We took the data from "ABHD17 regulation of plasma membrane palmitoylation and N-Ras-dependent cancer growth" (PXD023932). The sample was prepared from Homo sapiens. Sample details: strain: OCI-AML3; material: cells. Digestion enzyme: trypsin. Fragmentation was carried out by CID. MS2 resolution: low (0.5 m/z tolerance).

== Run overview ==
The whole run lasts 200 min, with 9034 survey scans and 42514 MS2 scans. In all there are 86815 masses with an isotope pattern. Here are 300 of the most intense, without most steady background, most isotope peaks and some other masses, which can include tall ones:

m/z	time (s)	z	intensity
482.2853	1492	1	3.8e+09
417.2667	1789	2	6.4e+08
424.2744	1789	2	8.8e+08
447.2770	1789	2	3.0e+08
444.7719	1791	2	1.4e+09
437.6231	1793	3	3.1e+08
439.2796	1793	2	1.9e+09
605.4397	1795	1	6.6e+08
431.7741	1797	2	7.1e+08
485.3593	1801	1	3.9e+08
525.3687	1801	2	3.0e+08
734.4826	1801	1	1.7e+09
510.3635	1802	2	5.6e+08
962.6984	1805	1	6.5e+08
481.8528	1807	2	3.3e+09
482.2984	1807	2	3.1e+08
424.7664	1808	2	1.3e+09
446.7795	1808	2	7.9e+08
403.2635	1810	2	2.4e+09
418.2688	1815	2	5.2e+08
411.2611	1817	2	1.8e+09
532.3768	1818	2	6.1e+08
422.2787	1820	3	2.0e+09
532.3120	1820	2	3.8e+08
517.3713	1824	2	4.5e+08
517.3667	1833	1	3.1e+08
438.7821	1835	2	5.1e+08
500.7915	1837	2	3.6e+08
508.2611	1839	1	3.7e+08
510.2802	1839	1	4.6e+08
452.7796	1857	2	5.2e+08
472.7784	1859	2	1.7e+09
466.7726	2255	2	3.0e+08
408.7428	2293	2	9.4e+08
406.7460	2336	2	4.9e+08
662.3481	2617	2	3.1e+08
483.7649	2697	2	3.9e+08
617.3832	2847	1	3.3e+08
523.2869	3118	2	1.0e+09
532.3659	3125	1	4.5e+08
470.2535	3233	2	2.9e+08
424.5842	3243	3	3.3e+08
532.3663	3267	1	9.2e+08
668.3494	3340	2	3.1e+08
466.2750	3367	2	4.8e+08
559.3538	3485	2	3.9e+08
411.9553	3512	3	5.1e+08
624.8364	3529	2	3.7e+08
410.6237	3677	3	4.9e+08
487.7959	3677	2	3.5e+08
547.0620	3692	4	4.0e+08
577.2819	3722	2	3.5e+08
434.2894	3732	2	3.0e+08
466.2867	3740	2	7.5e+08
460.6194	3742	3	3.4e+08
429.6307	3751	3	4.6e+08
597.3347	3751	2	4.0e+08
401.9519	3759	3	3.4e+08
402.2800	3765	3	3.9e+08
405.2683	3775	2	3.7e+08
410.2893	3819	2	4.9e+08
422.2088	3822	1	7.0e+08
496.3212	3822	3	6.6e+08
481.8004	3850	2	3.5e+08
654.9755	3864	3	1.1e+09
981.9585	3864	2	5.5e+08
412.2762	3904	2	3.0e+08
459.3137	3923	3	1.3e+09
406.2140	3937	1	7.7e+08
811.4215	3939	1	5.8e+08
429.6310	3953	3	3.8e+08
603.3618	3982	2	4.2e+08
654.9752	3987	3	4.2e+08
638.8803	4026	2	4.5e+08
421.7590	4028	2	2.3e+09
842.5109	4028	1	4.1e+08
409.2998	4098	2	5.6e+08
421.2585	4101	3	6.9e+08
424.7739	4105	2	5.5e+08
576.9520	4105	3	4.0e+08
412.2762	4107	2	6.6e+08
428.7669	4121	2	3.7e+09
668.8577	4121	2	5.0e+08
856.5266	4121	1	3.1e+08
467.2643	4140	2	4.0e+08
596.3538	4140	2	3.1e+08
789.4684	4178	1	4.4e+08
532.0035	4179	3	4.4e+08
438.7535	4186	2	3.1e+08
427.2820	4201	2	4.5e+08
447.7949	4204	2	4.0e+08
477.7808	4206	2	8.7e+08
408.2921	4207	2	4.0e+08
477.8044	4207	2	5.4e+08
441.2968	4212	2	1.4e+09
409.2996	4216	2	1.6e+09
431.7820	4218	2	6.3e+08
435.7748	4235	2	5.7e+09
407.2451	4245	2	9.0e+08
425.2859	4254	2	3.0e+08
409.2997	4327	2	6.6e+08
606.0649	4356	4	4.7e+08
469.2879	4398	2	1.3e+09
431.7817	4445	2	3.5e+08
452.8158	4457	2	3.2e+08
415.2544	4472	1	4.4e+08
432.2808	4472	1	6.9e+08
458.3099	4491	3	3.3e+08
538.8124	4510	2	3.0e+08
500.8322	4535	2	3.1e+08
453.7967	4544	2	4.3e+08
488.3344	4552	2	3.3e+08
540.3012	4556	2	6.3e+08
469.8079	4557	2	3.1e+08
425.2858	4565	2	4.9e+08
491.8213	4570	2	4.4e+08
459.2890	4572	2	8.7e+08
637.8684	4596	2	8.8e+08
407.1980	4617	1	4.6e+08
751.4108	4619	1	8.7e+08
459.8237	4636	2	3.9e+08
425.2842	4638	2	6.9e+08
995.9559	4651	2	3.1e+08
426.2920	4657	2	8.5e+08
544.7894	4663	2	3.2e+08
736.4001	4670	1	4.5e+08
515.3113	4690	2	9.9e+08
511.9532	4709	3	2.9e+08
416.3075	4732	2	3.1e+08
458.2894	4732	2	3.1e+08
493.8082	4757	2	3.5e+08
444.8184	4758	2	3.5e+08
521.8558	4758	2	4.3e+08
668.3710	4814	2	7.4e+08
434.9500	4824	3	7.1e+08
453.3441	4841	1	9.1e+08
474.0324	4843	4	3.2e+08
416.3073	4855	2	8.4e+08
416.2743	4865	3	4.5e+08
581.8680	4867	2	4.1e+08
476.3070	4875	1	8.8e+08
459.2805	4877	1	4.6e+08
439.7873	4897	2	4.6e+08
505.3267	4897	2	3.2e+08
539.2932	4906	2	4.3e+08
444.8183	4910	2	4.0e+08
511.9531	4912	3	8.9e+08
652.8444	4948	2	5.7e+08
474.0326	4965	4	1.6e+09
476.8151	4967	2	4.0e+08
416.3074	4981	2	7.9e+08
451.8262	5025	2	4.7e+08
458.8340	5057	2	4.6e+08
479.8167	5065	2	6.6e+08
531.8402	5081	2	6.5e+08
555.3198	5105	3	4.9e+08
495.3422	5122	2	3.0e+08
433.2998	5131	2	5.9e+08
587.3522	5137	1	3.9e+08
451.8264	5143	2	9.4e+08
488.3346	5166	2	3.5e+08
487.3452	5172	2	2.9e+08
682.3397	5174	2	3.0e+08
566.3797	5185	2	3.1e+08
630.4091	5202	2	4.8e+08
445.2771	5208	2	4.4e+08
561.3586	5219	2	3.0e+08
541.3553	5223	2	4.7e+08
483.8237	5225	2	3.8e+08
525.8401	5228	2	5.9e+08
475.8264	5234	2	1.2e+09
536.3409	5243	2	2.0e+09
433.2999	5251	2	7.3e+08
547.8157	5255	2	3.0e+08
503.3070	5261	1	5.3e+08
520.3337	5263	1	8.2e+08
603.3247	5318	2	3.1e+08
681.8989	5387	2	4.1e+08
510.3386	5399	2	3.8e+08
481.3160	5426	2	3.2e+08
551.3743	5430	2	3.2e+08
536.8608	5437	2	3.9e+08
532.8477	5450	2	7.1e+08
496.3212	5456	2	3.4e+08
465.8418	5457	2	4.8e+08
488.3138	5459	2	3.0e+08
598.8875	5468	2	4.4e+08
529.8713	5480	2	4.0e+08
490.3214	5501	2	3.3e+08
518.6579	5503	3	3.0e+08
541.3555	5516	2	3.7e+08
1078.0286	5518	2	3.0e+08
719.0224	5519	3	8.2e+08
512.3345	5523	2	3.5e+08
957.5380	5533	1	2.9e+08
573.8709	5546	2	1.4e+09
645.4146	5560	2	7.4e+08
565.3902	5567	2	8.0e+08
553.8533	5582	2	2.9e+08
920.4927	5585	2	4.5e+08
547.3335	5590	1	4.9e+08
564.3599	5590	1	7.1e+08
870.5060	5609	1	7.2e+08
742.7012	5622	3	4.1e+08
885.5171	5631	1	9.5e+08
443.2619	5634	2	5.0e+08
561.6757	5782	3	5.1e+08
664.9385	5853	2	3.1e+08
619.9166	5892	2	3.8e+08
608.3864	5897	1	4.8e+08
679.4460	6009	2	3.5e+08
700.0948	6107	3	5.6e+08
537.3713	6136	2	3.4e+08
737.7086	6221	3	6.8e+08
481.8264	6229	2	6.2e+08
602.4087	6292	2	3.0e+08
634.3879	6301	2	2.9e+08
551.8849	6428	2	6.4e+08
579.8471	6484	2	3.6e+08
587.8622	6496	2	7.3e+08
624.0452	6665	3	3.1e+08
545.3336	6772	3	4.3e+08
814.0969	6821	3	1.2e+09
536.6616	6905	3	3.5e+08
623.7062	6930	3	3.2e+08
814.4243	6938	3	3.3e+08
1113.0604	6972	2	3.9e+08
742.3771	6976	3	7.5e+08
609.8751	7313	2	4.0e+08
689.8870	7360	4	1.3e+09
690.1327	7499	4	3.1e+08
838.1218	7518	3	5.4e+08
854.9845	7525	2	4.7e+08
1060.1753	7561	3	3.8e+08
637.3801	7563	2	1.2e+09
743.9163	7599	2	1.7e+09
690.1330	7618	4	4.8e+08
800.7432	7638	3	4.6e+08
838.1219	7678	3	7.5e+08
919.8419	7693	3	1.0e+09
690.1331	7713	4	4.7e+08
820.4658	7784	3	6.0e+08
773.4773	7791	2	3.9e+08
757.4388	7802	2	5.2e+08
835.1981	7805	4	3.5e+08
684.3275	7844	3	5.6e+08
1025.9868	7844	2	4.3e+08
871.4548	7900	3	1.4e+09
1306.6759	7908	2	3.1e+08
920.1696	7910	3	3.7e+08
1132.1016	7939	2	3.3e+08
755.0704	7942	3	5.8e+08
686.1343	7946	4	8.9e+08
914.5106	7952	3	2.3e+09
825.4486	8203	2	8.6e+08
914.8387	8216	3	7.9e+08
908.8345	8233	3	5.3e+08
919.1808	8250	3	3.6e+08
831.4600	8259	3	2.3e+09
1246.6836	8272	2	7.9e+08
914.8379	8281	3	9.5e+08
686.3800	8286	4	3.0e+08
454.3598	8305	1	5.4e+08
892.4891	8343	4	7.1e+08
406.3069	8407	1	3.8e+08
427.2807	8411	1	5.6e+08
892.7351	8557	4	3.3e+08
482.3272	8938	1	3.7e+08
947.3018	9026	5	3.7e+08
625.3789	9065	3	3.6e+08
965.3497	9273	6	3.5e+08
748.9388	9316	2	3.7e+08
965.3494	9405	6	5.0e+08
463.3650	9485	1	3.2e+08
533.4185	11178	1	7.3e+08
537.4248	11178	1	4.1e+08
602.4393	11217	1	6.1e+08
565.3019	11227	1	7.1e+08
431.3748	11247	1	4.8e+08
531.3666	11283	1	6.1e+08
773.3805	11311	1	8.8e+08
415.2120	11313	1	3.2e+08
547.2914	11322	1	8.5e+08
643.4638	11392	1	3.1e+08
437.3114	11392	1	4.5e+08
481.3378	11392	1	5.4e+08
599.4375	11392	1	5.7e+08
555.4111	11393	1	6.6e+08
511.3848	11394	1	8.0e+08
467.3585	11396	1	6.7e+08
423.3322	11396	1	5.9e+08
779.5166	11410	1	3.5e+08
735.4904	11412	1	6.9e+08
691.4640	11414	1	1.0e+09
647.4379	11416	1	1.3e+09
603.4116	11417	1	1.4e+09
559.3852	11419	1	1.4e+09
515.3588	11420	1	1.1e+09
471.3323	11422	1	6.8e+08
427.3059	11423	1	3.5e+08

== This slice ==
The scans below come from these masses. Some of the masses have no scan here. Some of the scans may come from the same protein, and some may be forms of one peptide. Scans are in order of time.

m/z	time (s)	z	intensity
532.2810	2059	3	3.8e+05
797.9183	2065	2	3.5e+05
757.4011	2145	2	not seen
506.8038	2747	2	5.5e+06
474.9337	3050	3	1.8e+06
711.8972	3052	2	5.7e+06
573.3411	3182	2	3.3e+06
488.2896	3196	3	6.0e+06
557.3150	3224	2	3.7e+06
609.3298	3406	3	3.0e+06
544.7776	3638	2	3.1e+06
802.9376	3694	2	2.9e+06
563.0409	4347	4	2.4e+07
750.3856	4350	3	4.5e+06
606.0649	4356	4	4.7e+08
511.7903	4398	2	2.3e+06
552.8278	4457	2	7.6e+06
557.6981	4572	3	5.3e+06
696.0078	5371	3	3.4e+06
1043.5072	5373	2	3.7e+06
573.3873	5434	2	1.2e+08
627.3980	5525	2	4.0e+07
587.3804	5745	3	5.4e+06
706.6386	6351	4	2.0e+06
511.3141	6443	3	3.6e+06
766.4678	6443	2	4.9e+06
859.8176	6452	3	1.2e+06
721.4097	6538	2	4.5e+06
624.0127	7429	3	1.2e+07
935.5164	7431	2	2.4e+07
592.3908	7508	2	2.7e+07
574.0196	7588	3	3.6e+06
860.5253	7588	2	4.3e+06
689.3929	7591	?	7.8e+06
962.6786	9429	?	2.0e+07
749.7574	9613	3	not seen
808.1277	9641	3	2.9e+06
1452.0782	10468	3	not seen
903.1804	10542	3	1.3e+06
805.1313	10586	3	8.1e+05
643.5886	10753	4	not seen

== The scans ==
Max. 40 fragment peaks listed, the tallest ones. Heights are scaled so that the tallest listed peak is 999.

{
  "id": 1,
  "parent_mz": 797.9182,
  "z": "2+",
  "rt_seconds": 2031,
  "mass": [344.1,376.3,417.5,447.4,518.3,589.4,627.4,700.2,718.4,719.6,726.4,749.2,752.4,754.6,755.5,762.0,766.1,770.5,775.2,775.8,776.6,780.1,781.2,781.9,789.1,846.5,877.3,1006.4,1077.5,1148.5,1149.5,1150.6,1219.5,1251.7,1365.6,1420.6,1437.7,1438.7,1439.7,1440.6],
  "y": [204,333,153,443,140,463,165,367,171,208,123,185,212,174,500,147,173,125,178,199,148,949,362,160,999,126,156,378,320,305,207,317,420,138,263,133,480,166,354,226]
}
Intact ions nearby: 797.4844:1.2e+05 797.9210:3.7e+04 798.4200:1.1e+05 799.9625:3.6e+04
Interpreted peaks:
376.3: y1
447.4: y2
518.3: y3
718.4: y5
846.5: y6
1150.6: y9
1251.7: y10
344.1: b1
749.2: b5
877.3: b6
1077.5: b8
1148.5: b9
1219.5: b10
417.5: a2
589.4: y4 or b4
1006.4: y7 or b7
789.1: p-H2O^2
1149.5: b9 M+1
Best hit: (+229.16)-NTGSC(+57.02)QEAAAK(+229.16) (99%)
Source protein: Serine palmitoyltransferase 2 (SPTLC2, O15270)

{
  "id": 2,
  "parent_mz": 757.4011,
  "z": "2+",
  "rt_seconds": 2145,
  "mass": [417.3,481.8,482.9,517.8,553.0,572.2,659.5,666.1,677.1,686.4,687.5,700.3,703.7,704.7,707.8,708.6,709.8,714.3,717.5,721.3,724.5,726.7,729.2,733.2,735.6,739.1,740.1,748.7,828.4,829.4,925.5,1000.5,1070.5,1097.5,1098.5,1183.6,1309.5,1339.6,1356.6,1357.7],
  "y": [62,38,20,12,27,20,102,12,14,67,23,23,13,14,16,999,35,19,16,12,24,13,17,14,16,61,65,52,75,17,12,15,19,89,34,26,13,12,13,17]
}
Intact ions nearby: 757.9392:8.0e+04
Interpreted peaks:
417.3: y3
686.4: y6
1183.6: y10
700.3: b4
828.4: b5
1097.5: b8
748.7: p-H2O^2
687.5: y6 M+1
829.4: b5 M+1
1098.5: b8 M+1
Best hit: (+229.16)-TLQQQPGDQNR (99%)
Source protein: Cytosolic carboxypeptidase 1 (AGTPBP1, Q9UPW5)

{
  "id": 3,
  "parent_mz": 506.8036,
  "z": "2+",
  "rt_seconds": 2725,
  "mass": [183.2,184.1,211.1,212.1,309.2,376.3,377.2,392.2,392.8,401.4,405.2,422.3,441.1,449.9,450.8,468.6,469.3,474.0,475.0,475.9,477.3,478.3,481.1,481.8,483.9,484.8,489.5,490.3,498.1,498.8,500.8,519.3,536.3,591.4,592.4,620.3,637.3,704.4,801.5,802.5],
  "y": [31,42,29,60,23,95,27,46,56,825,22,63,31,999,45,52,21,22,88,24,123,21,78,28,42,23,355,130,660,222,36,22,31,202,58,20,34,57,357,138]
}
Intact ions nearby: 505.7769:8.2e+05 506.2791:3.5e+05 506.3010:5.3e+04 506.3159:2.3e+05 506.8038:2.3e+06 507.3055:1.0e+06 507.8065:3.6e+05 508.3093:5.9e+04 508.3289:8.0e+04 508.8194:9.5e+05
Interpreted peaks:
376.3: y1
477.3: y2
591.4: y3
704.4: y4
801.5: y5
401.4: y5^2
449.9: y6^2
212.1: b2
309.2: b3
422.3: b4
536.3: b5
637.3: b6
405.2: b4-NH3
519.3: b5-NH3
620.3: b6-NH3
184.1: a2
498.1: p-H2O^2
498.8: p-NH3^2
377.2: y1 M+1
478.3: y2 M+1
592.4: y3 M+1
802.5: y5 M+1
Best hit: NPPINTK(+229.16) (99%)
Source protein: Actin-related protein 2/3 complex subunit 5 (ARPC5, O15511)

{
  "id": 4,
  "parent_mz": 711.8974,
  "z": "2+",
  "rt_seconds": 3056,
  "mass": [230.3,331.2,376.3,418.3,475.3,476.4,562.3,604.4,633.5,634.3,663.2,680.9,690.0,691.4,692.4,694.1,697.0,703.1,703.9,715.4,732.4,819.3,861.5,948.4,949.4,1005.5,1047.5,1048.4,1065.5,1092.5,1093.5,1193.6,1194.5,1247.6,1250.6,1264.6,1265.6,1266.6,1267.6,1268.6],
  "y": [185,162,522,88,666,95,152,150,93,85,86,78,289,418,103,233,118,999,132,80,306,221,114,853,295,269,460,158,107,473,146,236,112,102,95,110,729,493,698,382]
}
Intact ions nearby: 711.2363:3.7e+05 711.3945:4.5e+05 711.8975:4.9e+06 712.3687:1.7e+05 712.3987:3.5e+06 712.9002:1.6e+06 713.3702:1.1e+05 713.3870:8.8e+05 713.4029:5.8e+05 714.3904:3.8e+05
Interpreted peaks:
376.3: y1
475.3: y2
604.4: y3
732.4: y4
861.5: y5
1005.5: y7
1092.5: y8
331.2: b1
418.3: b2
562.3: b4
691.4: b5
819.3: b6
1047.5: b8
715.4: y4-NH3
948.4: y6 or b7
703.1: p-H2O^2
476.4: y2 M+1
692.4: b5 M+1
1048.4: b8 M+1
1093.5: y8 M+1
Best hit: (+229.16)-TSGSEQEVK(+229.16) (99%)
Source protein: CMRF35-like molecule 1 (CD300LF, Q8TDQ1)

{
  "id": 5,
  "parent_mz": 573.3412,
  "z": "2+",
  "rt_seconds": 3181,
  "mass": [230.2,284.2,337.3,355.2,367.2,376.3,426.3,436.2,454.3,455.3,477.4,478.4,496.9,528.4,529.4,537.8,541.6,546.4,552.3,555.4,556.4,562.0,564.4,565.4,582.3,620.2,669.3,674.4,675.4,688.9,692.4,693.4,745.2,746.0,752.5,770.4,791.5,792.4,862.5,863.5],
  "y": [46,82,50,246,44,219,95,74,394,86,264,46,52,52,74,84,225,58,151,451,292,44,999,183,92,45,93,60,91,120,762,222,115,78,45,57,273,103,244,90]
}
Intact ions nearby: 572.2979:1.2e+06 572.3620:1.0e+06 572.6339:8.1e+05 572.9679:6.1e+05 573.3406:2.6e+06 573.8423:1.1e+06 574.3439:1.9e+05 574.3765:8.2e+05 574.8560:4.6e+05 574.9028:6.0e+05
Interpreted peaks:
376.3: y1
477.4: y2
692.4: y4
791.5: y5
862.5: y6
284.2: b3
355.2: b4
454.3: b5
582.3: b6
669.3: b7
770.4: b8
546.4: y3-H2O
674.4: y4-H2O
675.4: y4-NH3
337.3: b4-H2O
436.2: b5-H2O
752.5: b8-H2O
426.3: a5
455.3: b5 M+1
478.4: y2 M+1
693.4: y4 M+1
792.4: y5 M+1
863.5: y6 M+1
Best hit: SPVAVQSTK(+229.16) (99%)
Source protein: Delta(3,5)-Delta(2,4)-dienoyl-CoA isomerase, mitochondrial (ECH1, Q13011)

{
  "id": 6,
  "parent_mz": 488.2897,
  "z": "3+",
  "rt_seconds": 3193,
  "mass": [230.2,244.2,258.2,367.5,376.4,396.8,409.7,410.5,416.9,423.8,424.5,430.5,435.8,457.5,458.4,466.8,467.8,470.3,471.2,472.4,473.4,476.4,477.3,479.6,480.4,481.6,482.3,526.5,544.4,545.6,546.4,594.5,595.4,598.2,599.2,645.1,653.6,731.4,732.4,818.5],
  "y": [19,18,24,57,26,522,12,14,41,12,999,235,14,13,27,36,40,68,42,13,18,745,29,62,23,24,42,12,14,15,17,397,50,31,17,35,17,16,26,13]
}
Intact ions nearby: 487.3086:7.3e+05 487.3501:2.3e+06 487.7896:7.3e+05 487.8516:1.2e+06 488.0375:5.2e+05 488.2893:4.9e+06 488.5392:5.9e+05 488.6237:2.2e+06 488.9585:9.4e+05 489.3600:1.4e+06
Interpreted peaks:
376.4: y1
367.5: y2^2
416.9: y3^2
481.6: y4^2
594.5: y6^2
396.8: y6^3
645.1: y7^2
430.5: y7^3
424.5: y7-H2O^3
258.2: b3-H2O
Best hit: SSTPEEVK(+229.16)K(+229.16) (90%)
Source protein: Cofilin-1 (CFL1, P23528)

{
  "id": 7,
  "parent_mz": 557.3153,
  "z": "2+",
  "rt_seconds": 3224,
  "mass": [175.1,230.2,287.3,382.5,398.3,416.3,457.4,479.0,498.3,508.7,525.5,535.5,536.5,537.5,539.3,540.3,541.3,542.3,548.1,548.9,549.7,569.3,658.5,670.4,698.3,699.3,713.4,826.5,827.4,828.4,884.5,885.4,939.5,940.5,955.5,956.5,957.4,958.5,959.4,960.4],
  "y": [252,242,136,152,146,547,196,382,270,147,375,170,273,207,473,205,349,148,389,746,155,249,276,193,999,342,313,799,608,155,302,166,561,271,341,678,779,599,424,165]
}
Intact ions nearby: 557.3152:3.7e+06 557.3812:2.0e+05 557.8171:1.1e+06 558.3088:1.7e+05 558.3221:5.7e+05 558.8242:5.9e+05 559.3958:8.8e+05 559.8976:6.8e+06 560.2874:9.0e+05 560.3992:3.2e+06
Interpreted peaks:
175.1: y1
416.3: y3
827.4: y7
287.3: b1
498.3: b3
569.3: b4
698.3: b5
826.5: b6
939.5: b7
398.3: y3-H2O
670.4: a5
548.1: p-H2O^2
699.3: b5 M+1
828.4: y7 M+1
940.5: b7 M+1
Best hit: (+229.16)-GPNAEQLR (99%)
Source protein: Serine/threonine-protein phosphatase 6 regulatory subunit 1 (PPP6R1, Q9UPN7)

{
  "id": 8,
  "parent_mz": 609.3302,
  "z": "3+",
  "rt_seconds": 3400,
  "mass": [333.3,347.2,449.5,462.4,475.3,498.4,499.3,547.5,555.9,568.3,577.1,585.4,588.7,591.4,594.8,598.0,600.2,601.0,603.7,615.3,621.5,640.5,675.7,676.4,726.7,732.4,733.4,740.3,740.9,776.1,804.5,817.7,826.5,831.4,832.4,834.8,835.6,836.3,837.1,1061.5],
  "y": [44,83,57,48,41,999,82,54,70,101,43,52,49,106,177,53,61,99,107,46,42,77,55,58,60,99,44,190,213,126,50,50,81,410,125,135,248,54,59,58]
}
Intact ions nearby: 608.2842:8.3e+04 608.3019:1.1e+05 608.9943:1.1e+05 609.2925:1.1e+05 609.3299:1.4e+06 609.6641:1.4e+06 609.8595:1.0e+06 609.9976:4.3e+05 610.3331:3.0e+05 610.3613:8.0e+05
Interpreted peaks:
347.2: y3
732.4: y7
831.4: y8
621.5: y12^2
585.4: b3
498.4: b7^2
640.5: b10^2
740.3: b12^2
776.1: b13^2
826.5: b14^2
568.3: b3-NH3
603.7: p-H2O^3
733.4: y7 M+1
832.4: y8 M+1
Best hit: (+229.16)-AQRPPTDVGQAEATR (99%)
Source protein: G-protein coupled receptor 35 (GPR35, Q9HC97)

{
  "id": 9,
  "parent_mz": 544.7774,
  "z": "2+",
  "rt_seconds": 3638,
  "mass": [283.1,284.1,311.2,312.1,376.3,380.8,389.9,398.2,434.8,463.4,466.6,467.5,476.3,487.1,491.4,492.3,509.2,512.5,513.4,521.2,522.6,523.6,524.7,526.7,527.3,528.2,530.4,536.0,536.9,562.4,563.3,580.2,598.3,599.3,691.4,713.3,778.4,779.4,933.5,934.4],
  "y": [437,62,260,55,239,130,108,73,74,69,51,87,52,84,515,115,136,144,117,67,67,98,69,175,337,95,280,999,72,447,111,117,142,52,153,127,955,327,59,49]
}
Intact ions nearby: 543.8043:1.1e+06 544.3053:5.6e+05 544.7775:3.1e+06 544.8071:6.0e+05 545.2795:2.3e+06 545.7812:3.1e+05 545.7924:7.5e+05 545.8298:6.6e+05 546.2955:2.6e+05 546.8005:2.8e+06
Interpreted peaks:
376.3: y1
491.4: y2
562.4: y3
691.4: y4
778.4: y5
389.9: y5^2
463.4: y6^2
311.2: b2
398.2: b3
527.3: b4
598.3: b5
713.3: b6
380.8: y5-H2O^2
509.2: b4-H2O
580.2: b5-H2O
283.1: a2
536.0: p-H2O^2
492.3: y2 M+1
528.2: b4 M+1
563.3: y3 M+1
599.3: b5 M+1
779.4: y5 M+1
Best hit: YFSEADK(+229.16) (99%)
Source protein: Inosine-5'-monophosphate dehydrogenase 2 (IMPDH2, P12268)

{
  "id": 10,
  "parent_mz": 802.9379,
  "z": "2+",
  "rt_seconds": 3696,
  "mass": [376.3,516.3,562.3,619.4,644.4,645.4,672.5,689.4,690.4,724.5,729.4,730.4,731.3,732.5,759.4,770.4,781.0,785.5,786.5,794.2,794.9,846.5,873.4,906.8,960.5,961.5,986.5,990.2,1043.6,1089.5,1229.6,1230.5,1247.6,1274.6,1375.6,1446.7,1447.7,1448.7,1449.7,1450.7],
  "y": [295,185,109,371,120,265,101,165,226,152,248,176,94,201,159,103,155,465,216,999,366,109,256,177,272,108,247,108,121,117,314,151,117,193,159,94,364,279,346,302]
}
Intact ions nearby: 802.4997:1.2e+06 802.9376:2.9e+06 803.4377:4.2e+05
Interpreted peaks:
376.3: y1
562.3: y3
619.4: y4
732.5: y5
846.5: y6
960.5: y7
1089.5: y8
1274.6: y10
516.3: b3
645.4: b4
759.4: b5
873.4: b6
986.5: b7
1043.6: b8
1229.6: b10
794.2: p-H2O^2
794.9: p-NH3^2
961.5: y7 M+1
1230.5: b10 M+1
Best hit: (+229.16)-TGQENNLGGEK(+229.16) (99%)
Source protein: Interleukin-31 receptor subunit alpha (IL31RA, Q8NI17)

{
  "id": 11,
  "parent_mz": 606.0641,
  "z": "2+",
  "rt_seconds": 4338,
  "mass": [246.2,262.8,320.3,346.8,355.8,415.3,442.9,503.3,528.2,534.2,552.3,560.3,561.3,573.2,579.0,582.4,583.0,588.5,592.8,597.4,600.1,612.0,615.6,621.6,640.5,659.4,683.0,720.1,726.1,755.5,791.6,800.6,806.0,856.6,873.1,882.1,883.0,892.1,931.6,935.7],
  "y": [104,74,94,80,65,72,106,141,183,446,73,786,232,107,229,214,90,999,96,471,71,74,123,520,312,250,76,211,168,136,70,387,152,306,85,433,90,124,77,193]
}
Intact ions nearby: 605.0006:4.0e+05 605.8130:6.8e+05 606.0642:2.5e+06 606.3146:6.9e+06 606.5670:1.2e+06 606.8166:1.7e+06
Interpreted peaks: none made
Best hit: unassigned

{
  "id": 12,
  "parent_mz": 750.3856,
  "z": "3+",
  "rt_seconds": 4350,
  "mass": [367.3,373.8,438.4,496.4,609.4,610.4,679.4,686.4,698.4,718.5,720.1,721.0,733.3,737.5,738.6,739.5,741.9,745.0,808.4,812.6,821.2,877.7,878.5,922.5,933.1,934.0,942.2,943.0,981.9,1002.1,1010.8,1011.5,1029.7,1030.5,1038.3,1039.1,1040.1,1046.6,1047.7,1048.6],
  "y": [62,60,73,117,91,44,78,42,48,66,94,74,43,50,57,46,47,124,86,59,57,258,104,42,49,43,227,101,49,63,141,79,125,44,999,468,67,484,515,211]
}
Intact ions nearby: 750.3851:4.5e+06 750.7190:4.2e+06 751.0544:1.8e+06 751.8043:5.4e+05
Interpreted peaks:
373.8: y4^2
438.4: y5^2
821.2: y11^2
877.7: y12^2
942.2: y13^2
367.3: b1
496.4: b2
609.4: b3
737.5: b4
808.4: b5
922.5: b6
1038.3: b13^2
610.4: b3 M+1
Best hit: (+229.16)-HELQANC(+57.02)YEEVK(+229.16)DR (99%)
Source protein: Cofilin-1 (CFL1, P23528)

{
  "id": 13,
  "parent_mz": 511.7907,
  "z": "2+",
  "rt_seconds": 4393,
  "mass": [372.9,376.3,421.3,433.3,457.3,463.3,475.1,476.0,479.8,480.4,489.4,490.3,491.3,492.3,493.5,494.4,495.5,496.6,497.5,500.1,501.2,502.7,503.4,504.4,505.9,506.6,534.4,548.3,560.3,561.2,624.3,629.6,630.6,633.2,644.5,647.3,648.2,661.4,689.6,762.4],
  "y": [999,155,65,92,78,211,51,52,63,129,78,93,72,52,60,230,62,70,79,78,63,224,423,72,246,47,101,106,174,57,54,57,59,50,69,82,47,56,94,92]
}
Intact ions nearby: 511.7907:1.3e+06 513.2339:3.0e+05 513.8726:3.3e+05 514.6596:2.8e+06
Interpreted peaks:
376.3: y1
463.3: y2
534.4: y3
372.9: y5^2
560.3: b5
647.3: b6
502.7: p-H2O^2
561.2: b5 M+1
Best hit: DYPLASK(+229.16) (95%)
Source protein: Inosine-5'-monophosphate dehydrogenase 2 (IMPDH2, P12268) (or a close relative)

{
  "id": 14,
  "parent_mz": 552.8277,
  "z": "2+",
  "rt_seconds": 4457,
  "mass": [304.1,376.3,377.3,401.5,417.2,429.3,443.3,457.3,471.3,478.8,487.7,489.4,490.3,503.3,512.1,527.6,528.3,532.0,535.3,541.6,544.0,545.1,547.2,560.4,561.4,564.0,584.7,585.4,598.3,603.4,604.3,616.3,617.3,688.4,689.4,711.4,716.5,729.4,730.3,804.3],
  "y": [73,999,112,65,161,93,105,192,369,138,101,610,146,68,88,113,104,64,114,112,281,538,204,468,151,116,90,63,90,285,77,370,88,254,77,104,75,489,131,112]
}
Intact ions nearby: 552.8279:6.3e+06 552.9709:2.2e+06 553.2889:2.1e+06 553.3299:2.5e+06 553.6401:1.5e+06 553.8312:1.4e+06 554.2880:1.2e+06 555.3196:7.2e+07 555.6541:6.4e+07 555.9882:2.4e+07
Interpreted peaks:
376.3: y1
489.4: y2
560.4: y3
688.4: y4
401.5: y5^2
304.1: b3
417.2: b4
545.1: b5
616.3: b6
729.4: b7
471.3: y2-H2O
528.3: b5-NH3
598.3: b6-H2O
711.4: b7-H2O
544.0: p-H2O^2
377.3: y1 M+1
490.3: y2 M+1
561.4: y3 M+1
617.3: b6 M+1
689.4: y4 M+1
730.3: b7 M+1
Best hit: SSELQAIK(+229.16) (99%)
Source protein: RNA-binding protein Raly (RALY, Q9UKM9)

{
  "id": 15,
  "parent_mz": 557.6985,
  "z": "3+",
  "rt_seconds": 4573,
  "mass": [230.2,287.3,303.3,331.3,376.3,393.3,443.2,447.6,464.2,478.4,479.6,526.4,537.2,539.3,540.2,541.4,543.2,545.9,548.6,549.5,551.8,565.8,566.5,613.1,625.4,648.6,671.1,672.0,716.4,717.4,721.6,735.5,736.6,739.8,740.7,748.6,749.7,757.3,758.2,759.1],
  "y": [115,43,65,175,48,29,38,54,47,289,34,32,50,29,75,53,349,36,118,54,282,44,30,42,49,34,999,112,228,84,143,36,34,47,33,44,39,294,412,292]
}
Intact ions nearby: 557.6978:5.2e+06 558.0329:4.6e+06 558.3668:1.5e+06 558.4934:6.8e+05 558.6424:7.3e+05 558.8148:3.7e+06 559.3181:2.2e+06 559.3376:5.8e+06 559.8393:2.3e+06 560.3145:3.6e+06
Interpreted peaks:
376.3: y1
716.4: y5
565.8: y7^2
671.1: y9^2
331.3: b1
478.4: b5^2
613.1: b8^2
648.6: b9^2
303.3: a1
551.8: p-H2O^3
717.4: y5 M+1
Best hit: (+229.16)-TPIGK(+229.16)PATAK(+229.16) (99%)
Source protein: Dihydroxyacetone phosphate acyltransferase (GNPAT, O15228)

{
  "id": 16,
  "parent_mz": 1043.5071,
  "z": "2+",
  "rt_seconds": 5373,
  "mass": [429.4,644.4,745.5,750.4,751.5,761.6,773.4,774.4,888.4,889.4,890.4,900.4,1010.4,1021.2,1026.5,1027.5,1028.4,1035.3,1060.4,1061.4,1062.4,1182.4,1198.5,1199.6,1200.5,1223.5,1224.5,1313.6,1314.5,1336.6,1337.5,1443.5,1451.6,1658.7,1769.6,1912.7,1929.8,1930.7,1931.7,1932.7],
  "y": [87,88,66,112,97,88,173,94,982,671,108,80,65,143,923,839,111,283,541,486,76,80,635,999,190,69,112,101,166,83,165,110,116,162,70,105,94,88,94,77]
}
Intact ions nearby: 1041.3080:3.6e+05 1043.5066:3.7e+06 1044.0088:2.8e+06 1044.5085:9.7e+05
Interpreted peaks:
750.4: y6
1026.5: y8
1198.5: y10
1313.6: y11
429.4: b2
644.4: b4
773.4: b5
888.4: b6
1060.4: b8
1223.5: b9
1336.6: b10
745.5: a5
1035.3: p-NH3^2
774.4: b5 M+1
889.4: b6 M+1
Best hit: (+229.16)-AQSQEDGDYINANYIR (90%)
Source protein: Tyrosine-protein phosphatase non-receptor type 7 (PTPN7, P35236)

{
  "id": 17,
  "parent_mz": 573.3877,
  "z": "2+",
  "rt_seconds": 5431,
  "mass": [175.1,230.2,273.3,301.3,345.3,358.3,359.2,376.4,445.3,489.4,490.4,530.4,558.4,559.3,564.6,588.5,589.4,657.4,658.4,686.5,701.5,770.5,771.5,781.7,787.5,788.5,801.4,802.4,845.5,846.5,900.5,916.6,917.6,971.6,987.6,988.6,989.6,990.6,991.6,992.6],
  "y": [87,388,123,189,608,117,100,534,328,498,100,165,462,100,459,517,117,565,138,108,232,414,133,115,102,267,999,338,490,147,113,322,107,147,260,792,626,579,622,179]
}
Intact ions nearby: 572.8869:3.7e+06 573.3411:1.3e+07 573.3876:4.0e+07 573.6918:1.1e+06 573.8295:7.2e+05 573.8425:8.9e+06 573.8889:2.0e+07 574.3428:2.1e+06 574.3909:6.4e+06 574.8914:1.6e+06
Interpreted peaks:
376.4: y1
489.4: y2
588.5: y3
701.5: y4
788.5: y5
845.5: y6
301.3: b1
358.3: b2
445.3: b3
558.4: b4
657.4: b5
770.5: b6
273.3: a1
530.4: a4
564.6: p-H2O^2
490.4: y2 M+1
559.3: b4 M+1
589.4: y3 M+1
658.4: b5 M+1
846.5: y6 M+1
Best hit: (+229.16)-AGSIVLK(+229.16) (99%)
Source protein: Actin-related protein 2/3 complex subunit 5 (ARPC5, O15511)

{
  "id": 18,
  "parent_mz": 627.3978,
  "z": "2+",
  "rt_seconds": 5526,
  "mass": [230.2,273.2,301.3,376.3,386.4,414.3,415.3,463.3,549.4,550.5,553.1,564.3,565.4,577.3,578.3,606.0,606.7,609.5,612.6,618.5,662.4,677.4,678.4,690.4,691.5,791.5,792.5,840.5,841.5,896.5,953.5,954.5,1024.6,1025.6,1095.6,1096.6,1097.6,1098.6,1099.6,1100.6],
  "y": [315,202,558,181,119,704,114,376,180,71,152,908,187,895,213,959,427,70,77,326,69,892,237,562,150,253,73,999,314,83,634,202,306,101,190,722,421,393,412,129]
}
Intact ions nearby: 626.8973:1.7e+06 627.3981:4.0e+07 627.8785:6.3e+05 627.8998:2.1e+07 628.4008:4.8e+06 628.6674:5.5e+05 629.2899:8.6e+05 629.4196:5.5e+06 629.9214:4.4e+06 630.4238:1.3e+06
Interpreted peaks:
376.3: y1
463.3: y2
564.3: y3
677.4: y4
840.5: y5
953.5: y6
301.3: b1
414.3: b2
577.3: b3
690.4: b4
791.5: b5
273.2: a1
386.4: a2
549.4: a3
662.4: a4
618.5: p-H2O^2
415.3: b2 M+1
565.4: y3 M+1
578.3: b3 M+1
678.4: y4 M+1
691.5: b4 M+1
792.5: b5 M+1
841.5: y5 M+1
954.5: y6 M+1
Best hit: (+229.16)-ALYITSK(+229.16) (99%)
Source protein: G-protein coupled receptor 35 (GPR35, Q9HC97)

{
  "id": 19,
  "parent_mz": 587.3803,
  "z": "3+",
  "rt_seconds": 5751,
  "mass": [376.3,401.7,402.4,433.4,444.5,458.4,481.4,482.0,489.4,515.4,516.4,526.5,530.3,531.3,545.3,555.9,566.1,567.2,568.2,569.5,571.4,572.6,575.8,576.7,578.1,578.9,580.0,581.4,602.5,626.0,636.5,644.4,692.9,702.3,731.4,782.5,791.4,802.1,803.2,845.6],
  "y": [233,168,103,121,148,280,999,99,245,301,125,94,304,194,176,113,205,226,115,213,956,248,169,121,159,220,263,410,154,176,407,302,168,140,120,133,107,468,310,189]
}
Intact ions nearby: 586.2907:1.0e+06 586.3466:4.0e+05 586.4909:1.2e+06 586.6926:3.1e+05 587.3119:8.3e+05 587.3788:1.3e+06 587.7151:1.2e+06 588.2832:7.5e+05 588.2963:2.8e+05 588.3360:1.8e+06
Interpreted peaks:
376.3: y1
489.4: y2
602.5: y3
731.4: y4
845.6: y5
530.3: y7^2
458.4: b4^2
515.4: b5^2
580.0: b6^2
636.5: b7^2
692.9: b8^2
581.4: p-H2O^3
Best hit: (+229.16)-K(+229.16)NTINEIIK(+229.16) (99%)
Source protein: Lysophosphatidylcholine acyltransferase 2 (LPCAT2, Q7L5N7)

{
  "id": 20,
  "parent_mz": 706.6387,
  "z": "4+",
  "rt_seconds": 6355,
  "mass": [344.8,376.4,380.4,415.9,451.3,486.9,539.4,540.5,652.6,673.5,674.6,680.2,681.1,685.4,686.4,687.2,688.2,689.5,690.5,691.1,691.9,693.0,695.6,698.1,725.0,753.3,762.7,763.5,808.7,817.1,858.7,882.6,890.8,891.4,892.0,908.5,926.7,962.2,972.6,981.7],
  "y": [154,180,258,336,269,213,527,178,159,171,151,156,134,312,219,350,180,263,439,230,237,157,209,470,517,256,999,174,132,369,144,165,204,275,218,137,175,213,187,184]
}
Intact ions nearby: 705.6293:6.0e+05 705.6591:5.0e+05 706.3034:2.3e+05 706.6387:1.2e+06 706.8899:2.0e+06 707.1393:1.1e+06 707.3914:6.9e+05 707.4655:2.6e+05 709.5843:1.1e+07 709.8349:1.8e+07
Interpreted peaks:
376.4: y1
539.4: y2
652.6: y3
673.5: y10^2
891.4: y14^2
926.7: y15^2
962.2: y16^2
415.9: b8^2
808.7: b16^2
908.5: b18^2
687.2: b20^3
725.0: b22^3
762.7: b23^3
817.1: b24^3
972.6: b10 or b19^2
540.5: y2 M+1
Best hit: (+229.16)-SSAAAAAAAAAGQIHHVTQNGGLYK(+229.16) (99%)
Source protein: Serine palmitoyltransferase 2 (SPTLC2, O15270)

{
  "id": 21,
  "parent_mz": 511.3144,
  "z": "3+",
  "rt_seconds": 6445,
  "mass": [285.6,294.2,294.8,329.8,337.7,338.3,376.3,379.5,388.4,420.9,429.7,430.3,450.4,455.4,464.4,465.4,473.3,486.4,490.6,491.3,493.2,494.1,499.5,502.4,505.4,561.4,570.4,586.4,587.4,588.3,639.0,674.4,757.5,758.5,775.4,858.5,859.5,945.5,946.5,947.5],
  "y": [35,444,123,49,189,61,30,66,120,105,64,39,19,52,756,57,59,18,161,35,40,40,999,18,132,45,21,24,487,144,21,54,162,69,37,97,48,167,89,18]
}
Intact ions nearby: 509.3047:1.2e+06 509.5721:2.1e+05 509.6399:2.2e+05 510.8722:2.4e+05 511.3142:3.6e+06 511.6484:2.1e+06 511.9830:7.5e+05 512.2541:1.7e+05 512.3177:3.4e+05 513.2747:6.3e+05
Interpreted peaks:
376.3: y1
587.4: y3
294.2: y3^2
674.4: y4
337.7: y4^2
775.4: y5
388.4: y5^2
561.4: b3
757.5: b5
858.5: b6
945.5: b7
420.9: b6-H2O^2
464.4: b7-H2O^2
505.4: p-H2O^3
588.3: y3 M+1
859.5: b6 M+1
946.5: b7 M+1
Best hit: (+229.16)-AFLPVTSPNK(+229.16) (99%)
Source protein: CD83 antigen (CD83, Q01151)

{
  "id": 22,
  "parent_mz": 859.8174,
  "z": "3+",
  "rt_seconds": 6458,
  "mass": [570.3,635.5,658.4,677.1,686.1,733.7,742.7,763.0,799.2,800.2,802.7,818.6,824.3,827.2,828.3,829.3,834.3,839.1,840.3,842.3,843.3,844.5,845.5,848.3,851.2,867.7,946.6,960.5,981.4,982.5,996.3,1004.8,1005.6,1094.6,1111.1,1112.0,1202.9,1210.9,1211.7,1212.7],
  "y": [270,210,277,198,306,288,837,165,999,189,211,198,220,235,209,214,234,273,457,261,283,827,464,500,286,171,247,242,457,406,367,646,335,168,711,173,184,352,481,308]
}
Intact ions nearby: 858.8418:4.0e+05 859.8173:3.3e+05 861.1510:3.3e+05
Interpreted peaks:
658.4: y6
844.5: y7
981.4: y8
1094.6: y9
1004.8: y15^2
1111.1: y17^2
570.3: b3
635.5: b7^2
686.1: b8^2
742.7: b9^2
799.2: b10^2
867.7: b11^2
960.5: b12^2
996.3: b13^2
733.7: b9-H2O^2
845.5: y7 M+1
Best hit: (+229.16)-QPDK(+229.16)ENVTLLHWAAINNR (99%)
Source protein: Palmitoyltransferase ZDHHC17 (ZDHHC17, Q8IUH5)

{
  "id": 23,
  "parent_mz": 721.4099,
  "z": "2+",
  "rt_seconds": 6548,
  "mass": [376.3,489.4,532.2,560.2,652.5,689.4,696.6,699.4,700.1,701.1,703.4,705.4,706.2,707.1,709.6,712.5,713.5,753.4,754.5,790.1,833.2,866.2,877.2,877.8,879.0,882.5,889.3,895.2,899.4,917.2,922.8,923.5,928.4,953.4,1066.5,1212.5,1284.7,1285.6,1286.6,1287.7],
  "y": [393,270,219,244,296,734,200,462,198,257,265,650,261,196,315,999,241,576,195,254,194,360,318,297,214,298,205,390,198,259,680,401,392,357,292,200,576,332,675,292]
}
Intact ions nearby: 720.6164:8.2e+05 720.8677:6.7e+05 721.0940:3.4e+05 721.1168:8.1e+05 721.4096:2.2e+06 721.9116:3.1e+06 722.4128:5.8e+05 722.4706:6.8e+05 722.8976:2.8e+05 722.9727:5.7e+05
Interpreted peaks:
376.3: y1
489.4: y2
652.5: y3
753.4: y4
882.5: y5
560.2: b3
689.4: b4
953.4: b6
1066.5: b7
532.2: a3
712.5: p-H2O^2
754.5: y4 M+1
Best hit: (+229.16)-SGWETYLK(+229.16) (99%)
Source protein: CMRF35-like molecule 1 (CD300LF, Q8TDQ1) (or a close relative)

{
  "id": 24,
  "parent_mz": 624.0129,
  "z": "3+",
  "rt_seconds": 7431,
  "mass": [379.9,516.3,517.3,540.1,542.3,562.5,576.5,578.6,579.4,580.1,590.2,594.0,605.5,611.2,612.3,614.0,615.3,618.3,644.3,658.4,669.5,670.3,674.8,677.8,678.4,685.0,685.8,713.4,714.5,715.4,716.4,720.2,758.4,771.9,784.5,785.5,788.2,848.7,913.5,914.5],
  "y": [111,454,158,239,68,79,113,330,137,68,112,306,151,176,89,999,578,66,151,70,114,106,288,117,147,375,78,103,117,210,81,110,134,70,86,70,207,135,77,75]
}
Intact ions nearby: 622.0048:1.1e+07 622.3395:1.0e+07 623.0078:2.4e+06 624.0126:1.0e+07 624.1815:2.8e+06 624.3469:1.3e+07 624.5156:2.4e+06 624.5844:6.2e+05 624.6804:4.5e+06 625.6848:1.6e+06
Interpreted peaks:
516.3: y4
644.3: y5
715.4: y6
713.4: b4
784.5: b5
913.5: b6
578.6: b8^2
614.0: b9^2
677.8: b10^2
848.7: b13^2
618.3: p-H2O^3
517.3: y4 M+1
716.4: y6 M+1
Best hit: (+229.16)-ALWLAENQAQPMLR (99%)
Source protein: Protein scribble homolog (SCRIB, Q14160)

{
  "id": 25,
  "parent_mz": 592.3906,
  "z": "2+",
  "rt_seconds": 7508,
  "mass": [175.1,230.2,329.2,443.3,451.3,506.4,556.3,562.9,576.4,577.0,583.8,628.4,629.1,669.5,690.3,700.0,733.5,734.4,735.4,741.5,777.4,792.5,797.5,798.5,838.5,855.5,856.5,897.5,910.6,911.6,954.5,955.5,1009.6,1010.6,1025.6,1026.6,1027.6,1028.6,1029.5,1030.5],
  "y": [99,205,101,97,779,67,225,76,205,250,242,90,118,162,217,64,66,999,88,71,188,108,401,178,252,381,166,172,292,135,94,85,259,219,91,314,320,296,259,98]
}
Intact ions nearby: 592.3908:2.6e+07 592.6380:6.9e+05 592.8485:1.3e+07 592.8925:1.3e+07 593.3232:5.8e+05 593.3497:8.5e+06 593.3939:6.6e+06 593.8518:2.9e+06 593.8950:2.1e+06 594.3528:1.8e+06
Interpreted peaks:
175.1: y1
628.4: y5
741.5: y6
855.5: y7
329.2: b1
443.3: b2
556.3: b3
669.5: b4
797.5: b5
910.6: b6
1009.6: b7
838.5: y7-NH3
798.5: b5 M+1
856.5: y7 M+1
911.6: b6 M+1
Best hit: (+229.16)-VNLLQIVR (99%)
Source protein: NADH dehydrogenase [ubiquinone] 1 beta subcomplex subunit 1 (NDUFB1, O75438)

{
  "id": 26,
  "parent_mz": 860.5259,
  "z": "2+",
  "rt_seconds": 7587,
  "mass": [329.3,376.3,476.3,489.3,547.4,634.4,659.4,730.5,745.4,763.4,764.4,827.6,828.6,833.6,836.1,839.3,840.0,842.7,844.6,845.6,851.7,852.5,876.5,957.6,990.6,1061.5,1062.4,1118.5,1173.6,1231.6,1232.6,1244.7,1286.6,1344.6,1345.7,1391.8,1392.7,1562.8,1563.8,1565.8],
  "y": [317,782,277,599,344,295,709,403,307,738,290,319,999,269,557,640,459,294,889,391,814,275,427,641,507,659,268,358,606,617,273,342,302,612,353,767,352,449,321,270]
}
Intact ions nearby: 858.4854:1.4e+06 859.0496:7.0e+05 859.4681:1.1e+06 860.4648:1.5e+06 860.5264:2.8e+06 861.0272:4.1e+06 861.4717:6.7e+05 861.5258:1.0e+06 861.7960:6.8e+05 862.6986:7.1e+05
Interpreted peaks:
376.3: y1
489.3: y2
659.4: y4
730.5: y5
844.6: y6
957.6: y7
1173.6: y9
1244.7: y10
1391.8: y11
329.3: b1
476.3: b2
547.4: b3
634.4: b4
763.4: b5
876.5: b6
990.6: b7
1061.5: b8
1118.5: b9
1231.6: b10
1344.6: b11
745.4: b5-H2O
851.7: p-H2O^2
764.4: b5 M+1
845.6: y6 M+1
1062.4: b8 M+1
1232.6: b10 M+1
1345.7: b11 M+1
1392.7: y11 M+1
Best hit: (+229.16)-VFASELNAGIIK(+229.16) (99%)
Source protein: Leucine--tRNA ligase, cytoplasmic (LARS1, Q9P2J5)

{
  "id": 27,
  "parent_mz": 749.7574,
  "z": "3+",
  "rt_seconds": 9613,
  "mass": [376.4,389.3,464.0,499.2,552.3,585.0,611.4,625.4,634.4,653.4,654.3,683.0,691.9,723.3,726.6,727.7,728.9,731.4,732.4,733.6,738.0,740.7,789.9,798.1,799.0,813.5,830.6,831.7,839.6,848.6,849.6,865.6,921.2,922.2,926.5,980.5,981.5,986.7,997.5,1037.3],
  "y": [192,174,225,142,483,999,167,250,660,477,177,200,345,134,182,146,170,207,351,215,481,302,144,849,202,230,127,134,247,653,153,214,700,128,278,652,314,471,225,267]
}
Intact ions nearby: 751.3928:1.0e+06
Interpreted peaks:
389.3: y3
552.3: y4
653.4: y5
865.6: y7
980.5: y8
831.7: y15^2
813.5: b5
926.5: b6
464.0: b6^2
997.5: b7
585.0: b9^2
634.4: b10^2
691.9: b11^2
798.1: b13^2
848.6: b14^2
986.7: b16^2
1037.3: b17^2
625.4: b10-H2O^2
683.0: b11-H2O^2
839.6: b14-H2O^2
921.2: b15-H2O^2
654.3: y5 M+1
981.5: y8 M+1
Best hit: (+229.16)-VQENLLANGVDLVTYITR (99%)
Source protein: V-type proton ATPase subunit C 1 (ATP6V1C1, P21283)

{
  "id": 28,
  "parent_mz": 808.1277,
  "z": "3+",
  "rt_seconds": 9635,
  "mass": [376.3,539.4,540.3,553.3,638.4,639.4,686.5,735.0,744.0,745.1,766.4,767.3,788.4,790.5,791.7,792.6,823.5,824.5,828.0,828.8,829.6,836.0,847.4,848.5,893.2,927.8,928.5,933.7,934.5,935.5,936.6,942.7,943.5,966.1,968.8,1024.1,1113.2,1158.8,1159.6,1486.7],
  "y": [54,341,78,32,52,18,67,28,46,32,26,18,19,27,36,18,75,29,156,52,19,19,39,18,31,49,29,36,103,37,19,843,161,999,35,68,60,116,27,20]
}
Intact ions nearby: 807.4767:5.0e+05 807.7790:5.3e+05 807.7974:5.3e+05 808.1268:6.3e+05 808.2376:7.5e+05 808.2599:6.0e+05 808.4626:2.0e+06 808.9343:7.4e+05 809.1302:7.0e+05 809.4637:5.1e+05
Interpreted peaks:
376.3: y1
539.4: y2
638.4: y3
766.4: y4
823.5: y5
847.4: b5
934.5: b6
686.5: b10^2
744.0: b11^2
893.2: b14^2
942.7: b15^2
1024.1: b16^2
735.0: b11-H2O^2
791.7: b12-H2O^2
933.7: b15-H2O^2
540.3: y2 M+1
639.4: y3 M+1
824.5: y5 M+1
848.5: b5 M+1
935.5: b6 M+1
Best hit: (+229.16)-LEFDLSPLNLDIGQVYK(+229.16) (99%)
Source protein: L-aminoadipate-semialdehyde dehydrogenase-phosphopantetheinyl transferase (AASDHPPT, Q9NRN7)

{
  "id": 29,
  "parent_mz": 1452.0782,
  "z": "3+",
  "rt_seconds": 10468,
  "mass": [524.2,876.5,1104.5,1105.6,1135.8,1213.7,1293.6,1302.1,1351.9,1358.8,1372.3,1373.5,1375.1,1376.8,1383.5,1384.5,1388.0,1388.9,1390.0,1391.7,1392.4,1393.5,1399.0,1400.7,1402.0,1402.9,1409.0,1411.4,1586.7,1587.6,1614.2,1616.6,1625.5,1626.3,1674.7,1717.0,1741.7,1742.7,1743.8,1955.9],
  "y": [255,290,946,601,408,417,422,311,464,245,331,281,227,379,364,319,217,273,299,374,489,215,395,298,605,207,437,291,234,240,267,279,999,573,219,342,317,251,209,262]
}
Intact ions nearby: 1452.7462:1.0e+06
Interpreted peaks:
524.2: y4
1213.7: y10
1135.8: y21^2
1625.5: y30^2
1351.9: y37^3
876.5: b6
1104.5: b8
1400.7: b11
1586.7: b12
1955.9: b16
1372.3: b24^2
1105.6: b8 M+1
1587.6: b12 M+1
Best hit: (+229.16)-ALEAFDLDPAQWGVNVQPYSGSPANLAVYTALLQPHDR via the M+1 peak (85%)
Source protein: Serine hydroxymethyltransferase, mitochondrial (SHMT2, P34897)

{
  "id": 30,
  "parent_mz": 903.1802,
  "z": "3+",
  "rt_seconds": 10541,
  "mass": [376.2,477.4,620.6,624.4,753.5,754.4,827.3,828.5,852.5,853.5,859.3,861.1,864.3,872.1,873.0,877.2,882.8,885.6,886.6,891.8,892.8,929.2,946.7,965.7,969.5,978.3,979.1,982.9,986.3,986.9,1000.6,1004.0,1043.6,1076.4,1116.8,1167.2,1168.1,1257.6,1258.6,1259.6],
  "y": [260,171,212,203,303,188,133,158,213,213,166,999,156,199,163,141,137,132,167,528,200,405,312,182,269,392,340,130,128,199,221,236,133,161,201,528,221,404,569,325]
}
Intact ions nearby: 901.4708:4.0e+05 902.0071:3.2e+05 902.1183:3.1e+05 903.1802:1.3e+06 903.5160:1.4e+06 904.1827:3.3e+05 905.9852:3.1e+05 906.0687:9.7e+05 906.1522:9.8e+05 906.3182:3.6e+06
Interpreted peaks:
376.2: y1
477.4: y2
624.4: y3
753.5: y4
852.5: y5
1043.6: b8
1257.6: b10
872.1: b15^2
978.3: b17^2
620.6: b10-H2O^2
754.4: y4 M+1
Best hit: (+229.16)-LMISAGQLTLPMEAGLVEFTK(+229.16) (90%)
Source protein: Lysophosphatidylcholine acyltransferase 2 (LPCAT2, Q7L5N7)

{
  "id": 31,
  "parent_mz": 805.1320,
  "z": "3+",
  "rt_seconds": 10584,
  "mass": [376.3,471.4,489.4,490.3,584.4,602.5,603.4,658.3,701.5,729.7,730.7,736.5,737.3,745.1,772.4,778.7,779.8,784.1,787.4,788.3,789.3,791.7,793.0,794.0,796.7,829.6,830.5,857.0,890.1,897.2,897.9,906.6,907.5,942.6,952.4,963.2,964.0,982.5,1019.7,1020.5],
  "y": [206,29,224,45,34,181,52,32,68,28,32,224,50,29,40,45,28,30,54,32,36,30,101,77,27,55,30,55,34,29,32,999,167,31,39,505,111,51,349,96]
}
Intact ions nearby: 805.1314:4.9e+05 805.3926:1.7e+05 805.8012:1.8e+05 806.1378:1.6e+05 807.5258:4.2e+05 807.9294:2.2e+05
Interpreted peaks:
376.3: y1
489.4: y2
602.5: y3
701.5: y4
829.6: y5
942.6: y6
658.3: b4
982.5: b7
736.5: b11^2
793.0: b12^2
857.0: b13^2
906.6: b14^2
963.2: b15^2
1019.7: b16^2
471.4: y2-H2O
584.4: y3-H2O
490.3: y2 M+1
603.4: y3 M+1
830.5: y5 M+1
Best hit: (+229.16)-SPEDPQVLDNFLQVLIK(+229.16) (99%)
Source protein: [Pyruvate dehydrogenase (acetyl-transferring)] kinase isozyme 3, mitochondrial (PDK3, Q15120)

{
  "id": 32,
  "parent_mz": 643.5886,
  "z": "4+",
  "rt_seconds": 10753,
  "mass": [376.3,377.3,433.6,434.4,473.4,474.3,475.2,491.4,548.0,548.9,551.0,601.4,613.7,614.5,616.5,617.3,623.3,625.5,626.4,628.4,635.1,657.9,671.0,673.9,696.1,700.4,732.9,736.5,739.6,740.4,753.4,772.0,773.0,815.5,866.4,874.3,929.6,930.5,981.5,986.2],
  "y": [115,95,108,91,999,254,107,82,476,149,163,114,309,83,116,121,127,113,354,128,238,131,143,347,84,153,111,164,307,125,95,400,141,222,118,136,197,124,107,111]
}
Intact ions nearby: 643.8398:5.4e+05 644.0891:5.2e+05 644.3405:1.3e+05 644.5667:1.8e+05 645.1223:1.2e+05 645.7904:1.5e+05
Interpreted peaks:
376.3: y1
473.4: y2
601.4: y3
551.0: y8^2
616.5: y9^2
673.9: y10^2
739.6: y11^2
625.5: b3
753.4: b5
866.4: b6
981.5: b7
548.0: b8^2
613.7: b9^2
671.0: b10^2
736.5: b11^2
772.0: b12^2
815.5: b13^2
986.2: b16^2
929.6: b15^2 or y15-H2O^2
474.3: y2 M+1
Best hit: (+229.16)-M(+15.99)FTAGIDLMDMASDILQPK(+229.16) (99%)
Source protein: Delta(3,5)-Delta(2,4)-dienoyl-CoA isomerase, mitochondrial (ECH1, Q13011)

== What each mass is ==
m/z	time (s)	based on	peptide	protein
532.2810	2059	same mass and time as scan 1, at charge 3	(+229.16)-NTGSC(+57.02)QEAAAK(+229.16)	SPTLC2
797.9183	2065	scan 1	(+229.16)-NTGSC(+57.02)QEAAAK(+229.16)	SPTLC2
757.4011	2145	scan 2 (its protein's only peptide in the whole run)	(+229.16)-TLQQQPGDQNR	AGTPBP1 (rests on one peptide)
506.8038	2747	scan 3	NPPINTK(+229.16)	ARPC5
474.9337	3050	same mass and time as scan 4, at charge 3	(+229.16)-TSGSEQEVK(+229.16)	CD300LF
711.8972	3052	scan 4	(+229.16)-TSGSEQEVK(+229.16)	CD300LF
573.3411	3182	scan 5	SPVAVQSTK(+229.16)	ECH1
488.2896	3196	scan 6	SSTPEEVK(+229.16)K(+229.16)	CFL1
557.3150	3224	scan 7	(+229.16)-GPNAEQLR	PPP6R1
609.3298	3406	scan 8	(+229.16)-AQRPPTDVGQAEATR	GPR35
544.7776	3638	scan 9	YFSEADK(+229.16)	IMPDH2
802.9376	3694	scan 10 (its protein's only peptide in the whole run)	(+229.16)-TGQENNLGGEK(+229.16)	IL31RA (rests on one peptide)
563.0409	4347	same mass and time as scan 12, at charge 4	(+229.16)-HELQANC(+57.02)YEEVK(+229.16)DR	CFL1
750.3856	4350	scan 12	(+229.16)-HELQANC(+57.02)YEEVK(+229.16)DR	CFL1
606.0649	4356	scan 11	unknown	-
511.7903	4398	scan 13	DYPLASK(+229.16)	IMPDH2 (or a close relative)
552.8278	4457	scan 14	SSELQAIK(+229.16)	RALY
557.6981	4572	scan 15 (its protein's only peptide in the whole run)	(+229.16)-TPIGK(+229.16)PATAK(+229.16)	GNPAT (rests on one peptide)
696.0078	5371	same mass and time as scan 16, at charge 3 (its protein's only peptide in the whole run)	(+229.16)-AQSQEDGDYINANYIR	PTPN7 (rests on one peptide)
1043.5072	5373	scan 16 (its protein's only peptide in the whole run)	(+229.16)-AQSQEDGDYINANYIR	PTPN7 (rests on one peptide)
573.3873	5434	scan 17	(+229.16)-AGSIVLK(+229.16)	ARPC5
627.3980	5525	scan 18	(+229.16)-ALYITSK(+229.16)	GPR35
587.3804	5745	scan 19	(+229.16)-K(+229.16)NTINEIIK(+229.16)	LPCAT2
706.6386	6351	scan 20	(+229.16)-SSAAAAAAAAAGQIHHVTQNGGLYK(+229.16)	SPTLC2
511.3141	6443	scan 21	(+229.16)-AFLPVTSPNK(+229.16)	CD83
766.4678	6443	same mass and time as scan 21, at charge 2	(+229.16)-AFLPVTSPNK(+229.16)	CD83
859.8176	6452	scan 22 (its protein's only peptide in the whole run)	(+229.16)-QPDK(+229.16)ENVTLLHWAAINNR	ZDHHC17 (rests on one peptide)
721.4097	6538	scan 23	(+229.16)-SGWETYLK(+229.16)	CD300LF (or a close relative)
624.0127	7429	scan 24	(+229.16)-ALWLAENQAQPMLR	SCRIB
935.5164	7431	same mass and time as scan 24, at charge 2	(+229.16)-ALWLAENQAQPMLR	SCRIB
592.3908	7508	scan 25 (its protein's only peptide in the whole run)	(+229.16)-VNLLQIVR	NDUFB1 (rests on one peptide)
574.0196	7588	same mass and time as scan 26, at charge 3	(+229.16)-VFASELNAGIIK(+229.16)	LARS1
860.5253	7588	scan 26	(+229.16)-VFASELNAGIIK(+229.16)	LARS1
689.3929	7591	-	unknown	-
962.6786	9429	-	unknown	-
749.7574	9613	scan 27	(+229.16)-VQENLLANGVDLVTYITR	ATP6V1C1
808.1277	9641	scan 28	(+229.16)-LEFDLSPLNLDIGQVYK(+229.16)	AASDHPPT
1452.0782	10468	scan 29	(+229.16)-ALEAFDLDPAQWGVNVQPYSGSPANLAVYTALLQPHDR via the M+1 peak	SHMT2
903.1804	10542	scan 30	(+229.16)-LMISAGQLTLPMEAGLVEFTK(+229.16)	LPCAT2
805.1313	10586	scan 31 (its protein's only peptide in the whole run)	(+229.16)-SPEDPQVLDNFLQVLIK(+229.16)	PDK3 (rests on one peptide)
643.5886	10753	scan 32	(+229.16)-M(+15.99)FTAGIDLMDMASDILQPK(+229.16)	ECH1

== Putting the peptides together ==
- Scans 1 and 20: 2 peptides of Serine palmitoyltransferase 2 (SPTLC2, O15270). These scans cover residues 32-56 and 184-194 of its 562 residues.
- Scans 3 and 17: 2 peptides of Actin-related protein 2/3 complex subunit 5 (ARPC5, O15511). These scans cover residues 61-67 and 75-81 of its 151 residues.
- Scans 4 and 23: 2 peptides of CMRF35-like molecule 1 (CD300LF, Q8TDQ1). These scans cover residues 44-51 and 68-76 of its 290 residues. 1 of the peptides could also come from a close relative.
- Scans 5 and 32: 2 peptides of Delta(3,5)-Delta(2,4)-dienoyl-CoA isomerase, mitochondrial (ECH1, Q13011). These scans cover residues 113-131 and 268-276 of its 328 residues.
- Scans 6 and 12: 2 peptides of Cofilin-1 (CFL1, P23528). These scans cover residues 23-31 and 133-146 of its 166 residues.
- Scans 8 and 18: 2 peptides of G-protein coupled receptor 35 (GPR35, Q9HC97). These scans cover residues 199-213 and 257-263 of its 309 residues.
- Scans 9 and 13: 2 peptides of Inosine-5'-monophosphate dehydrogenase 2 (IMPDH2, P12268). These scans cover residues 232-238 and 430-436 of its 514 residues. 1 of the peptides could also come from a close relative.
- Scans 19 and 30: 2 peptides of Lysophosphatidylcholine acyltransferase 2 (LPCAT2, Q7L5N7). These scans cover residues 196-204 and 328-348 of its 544 residues.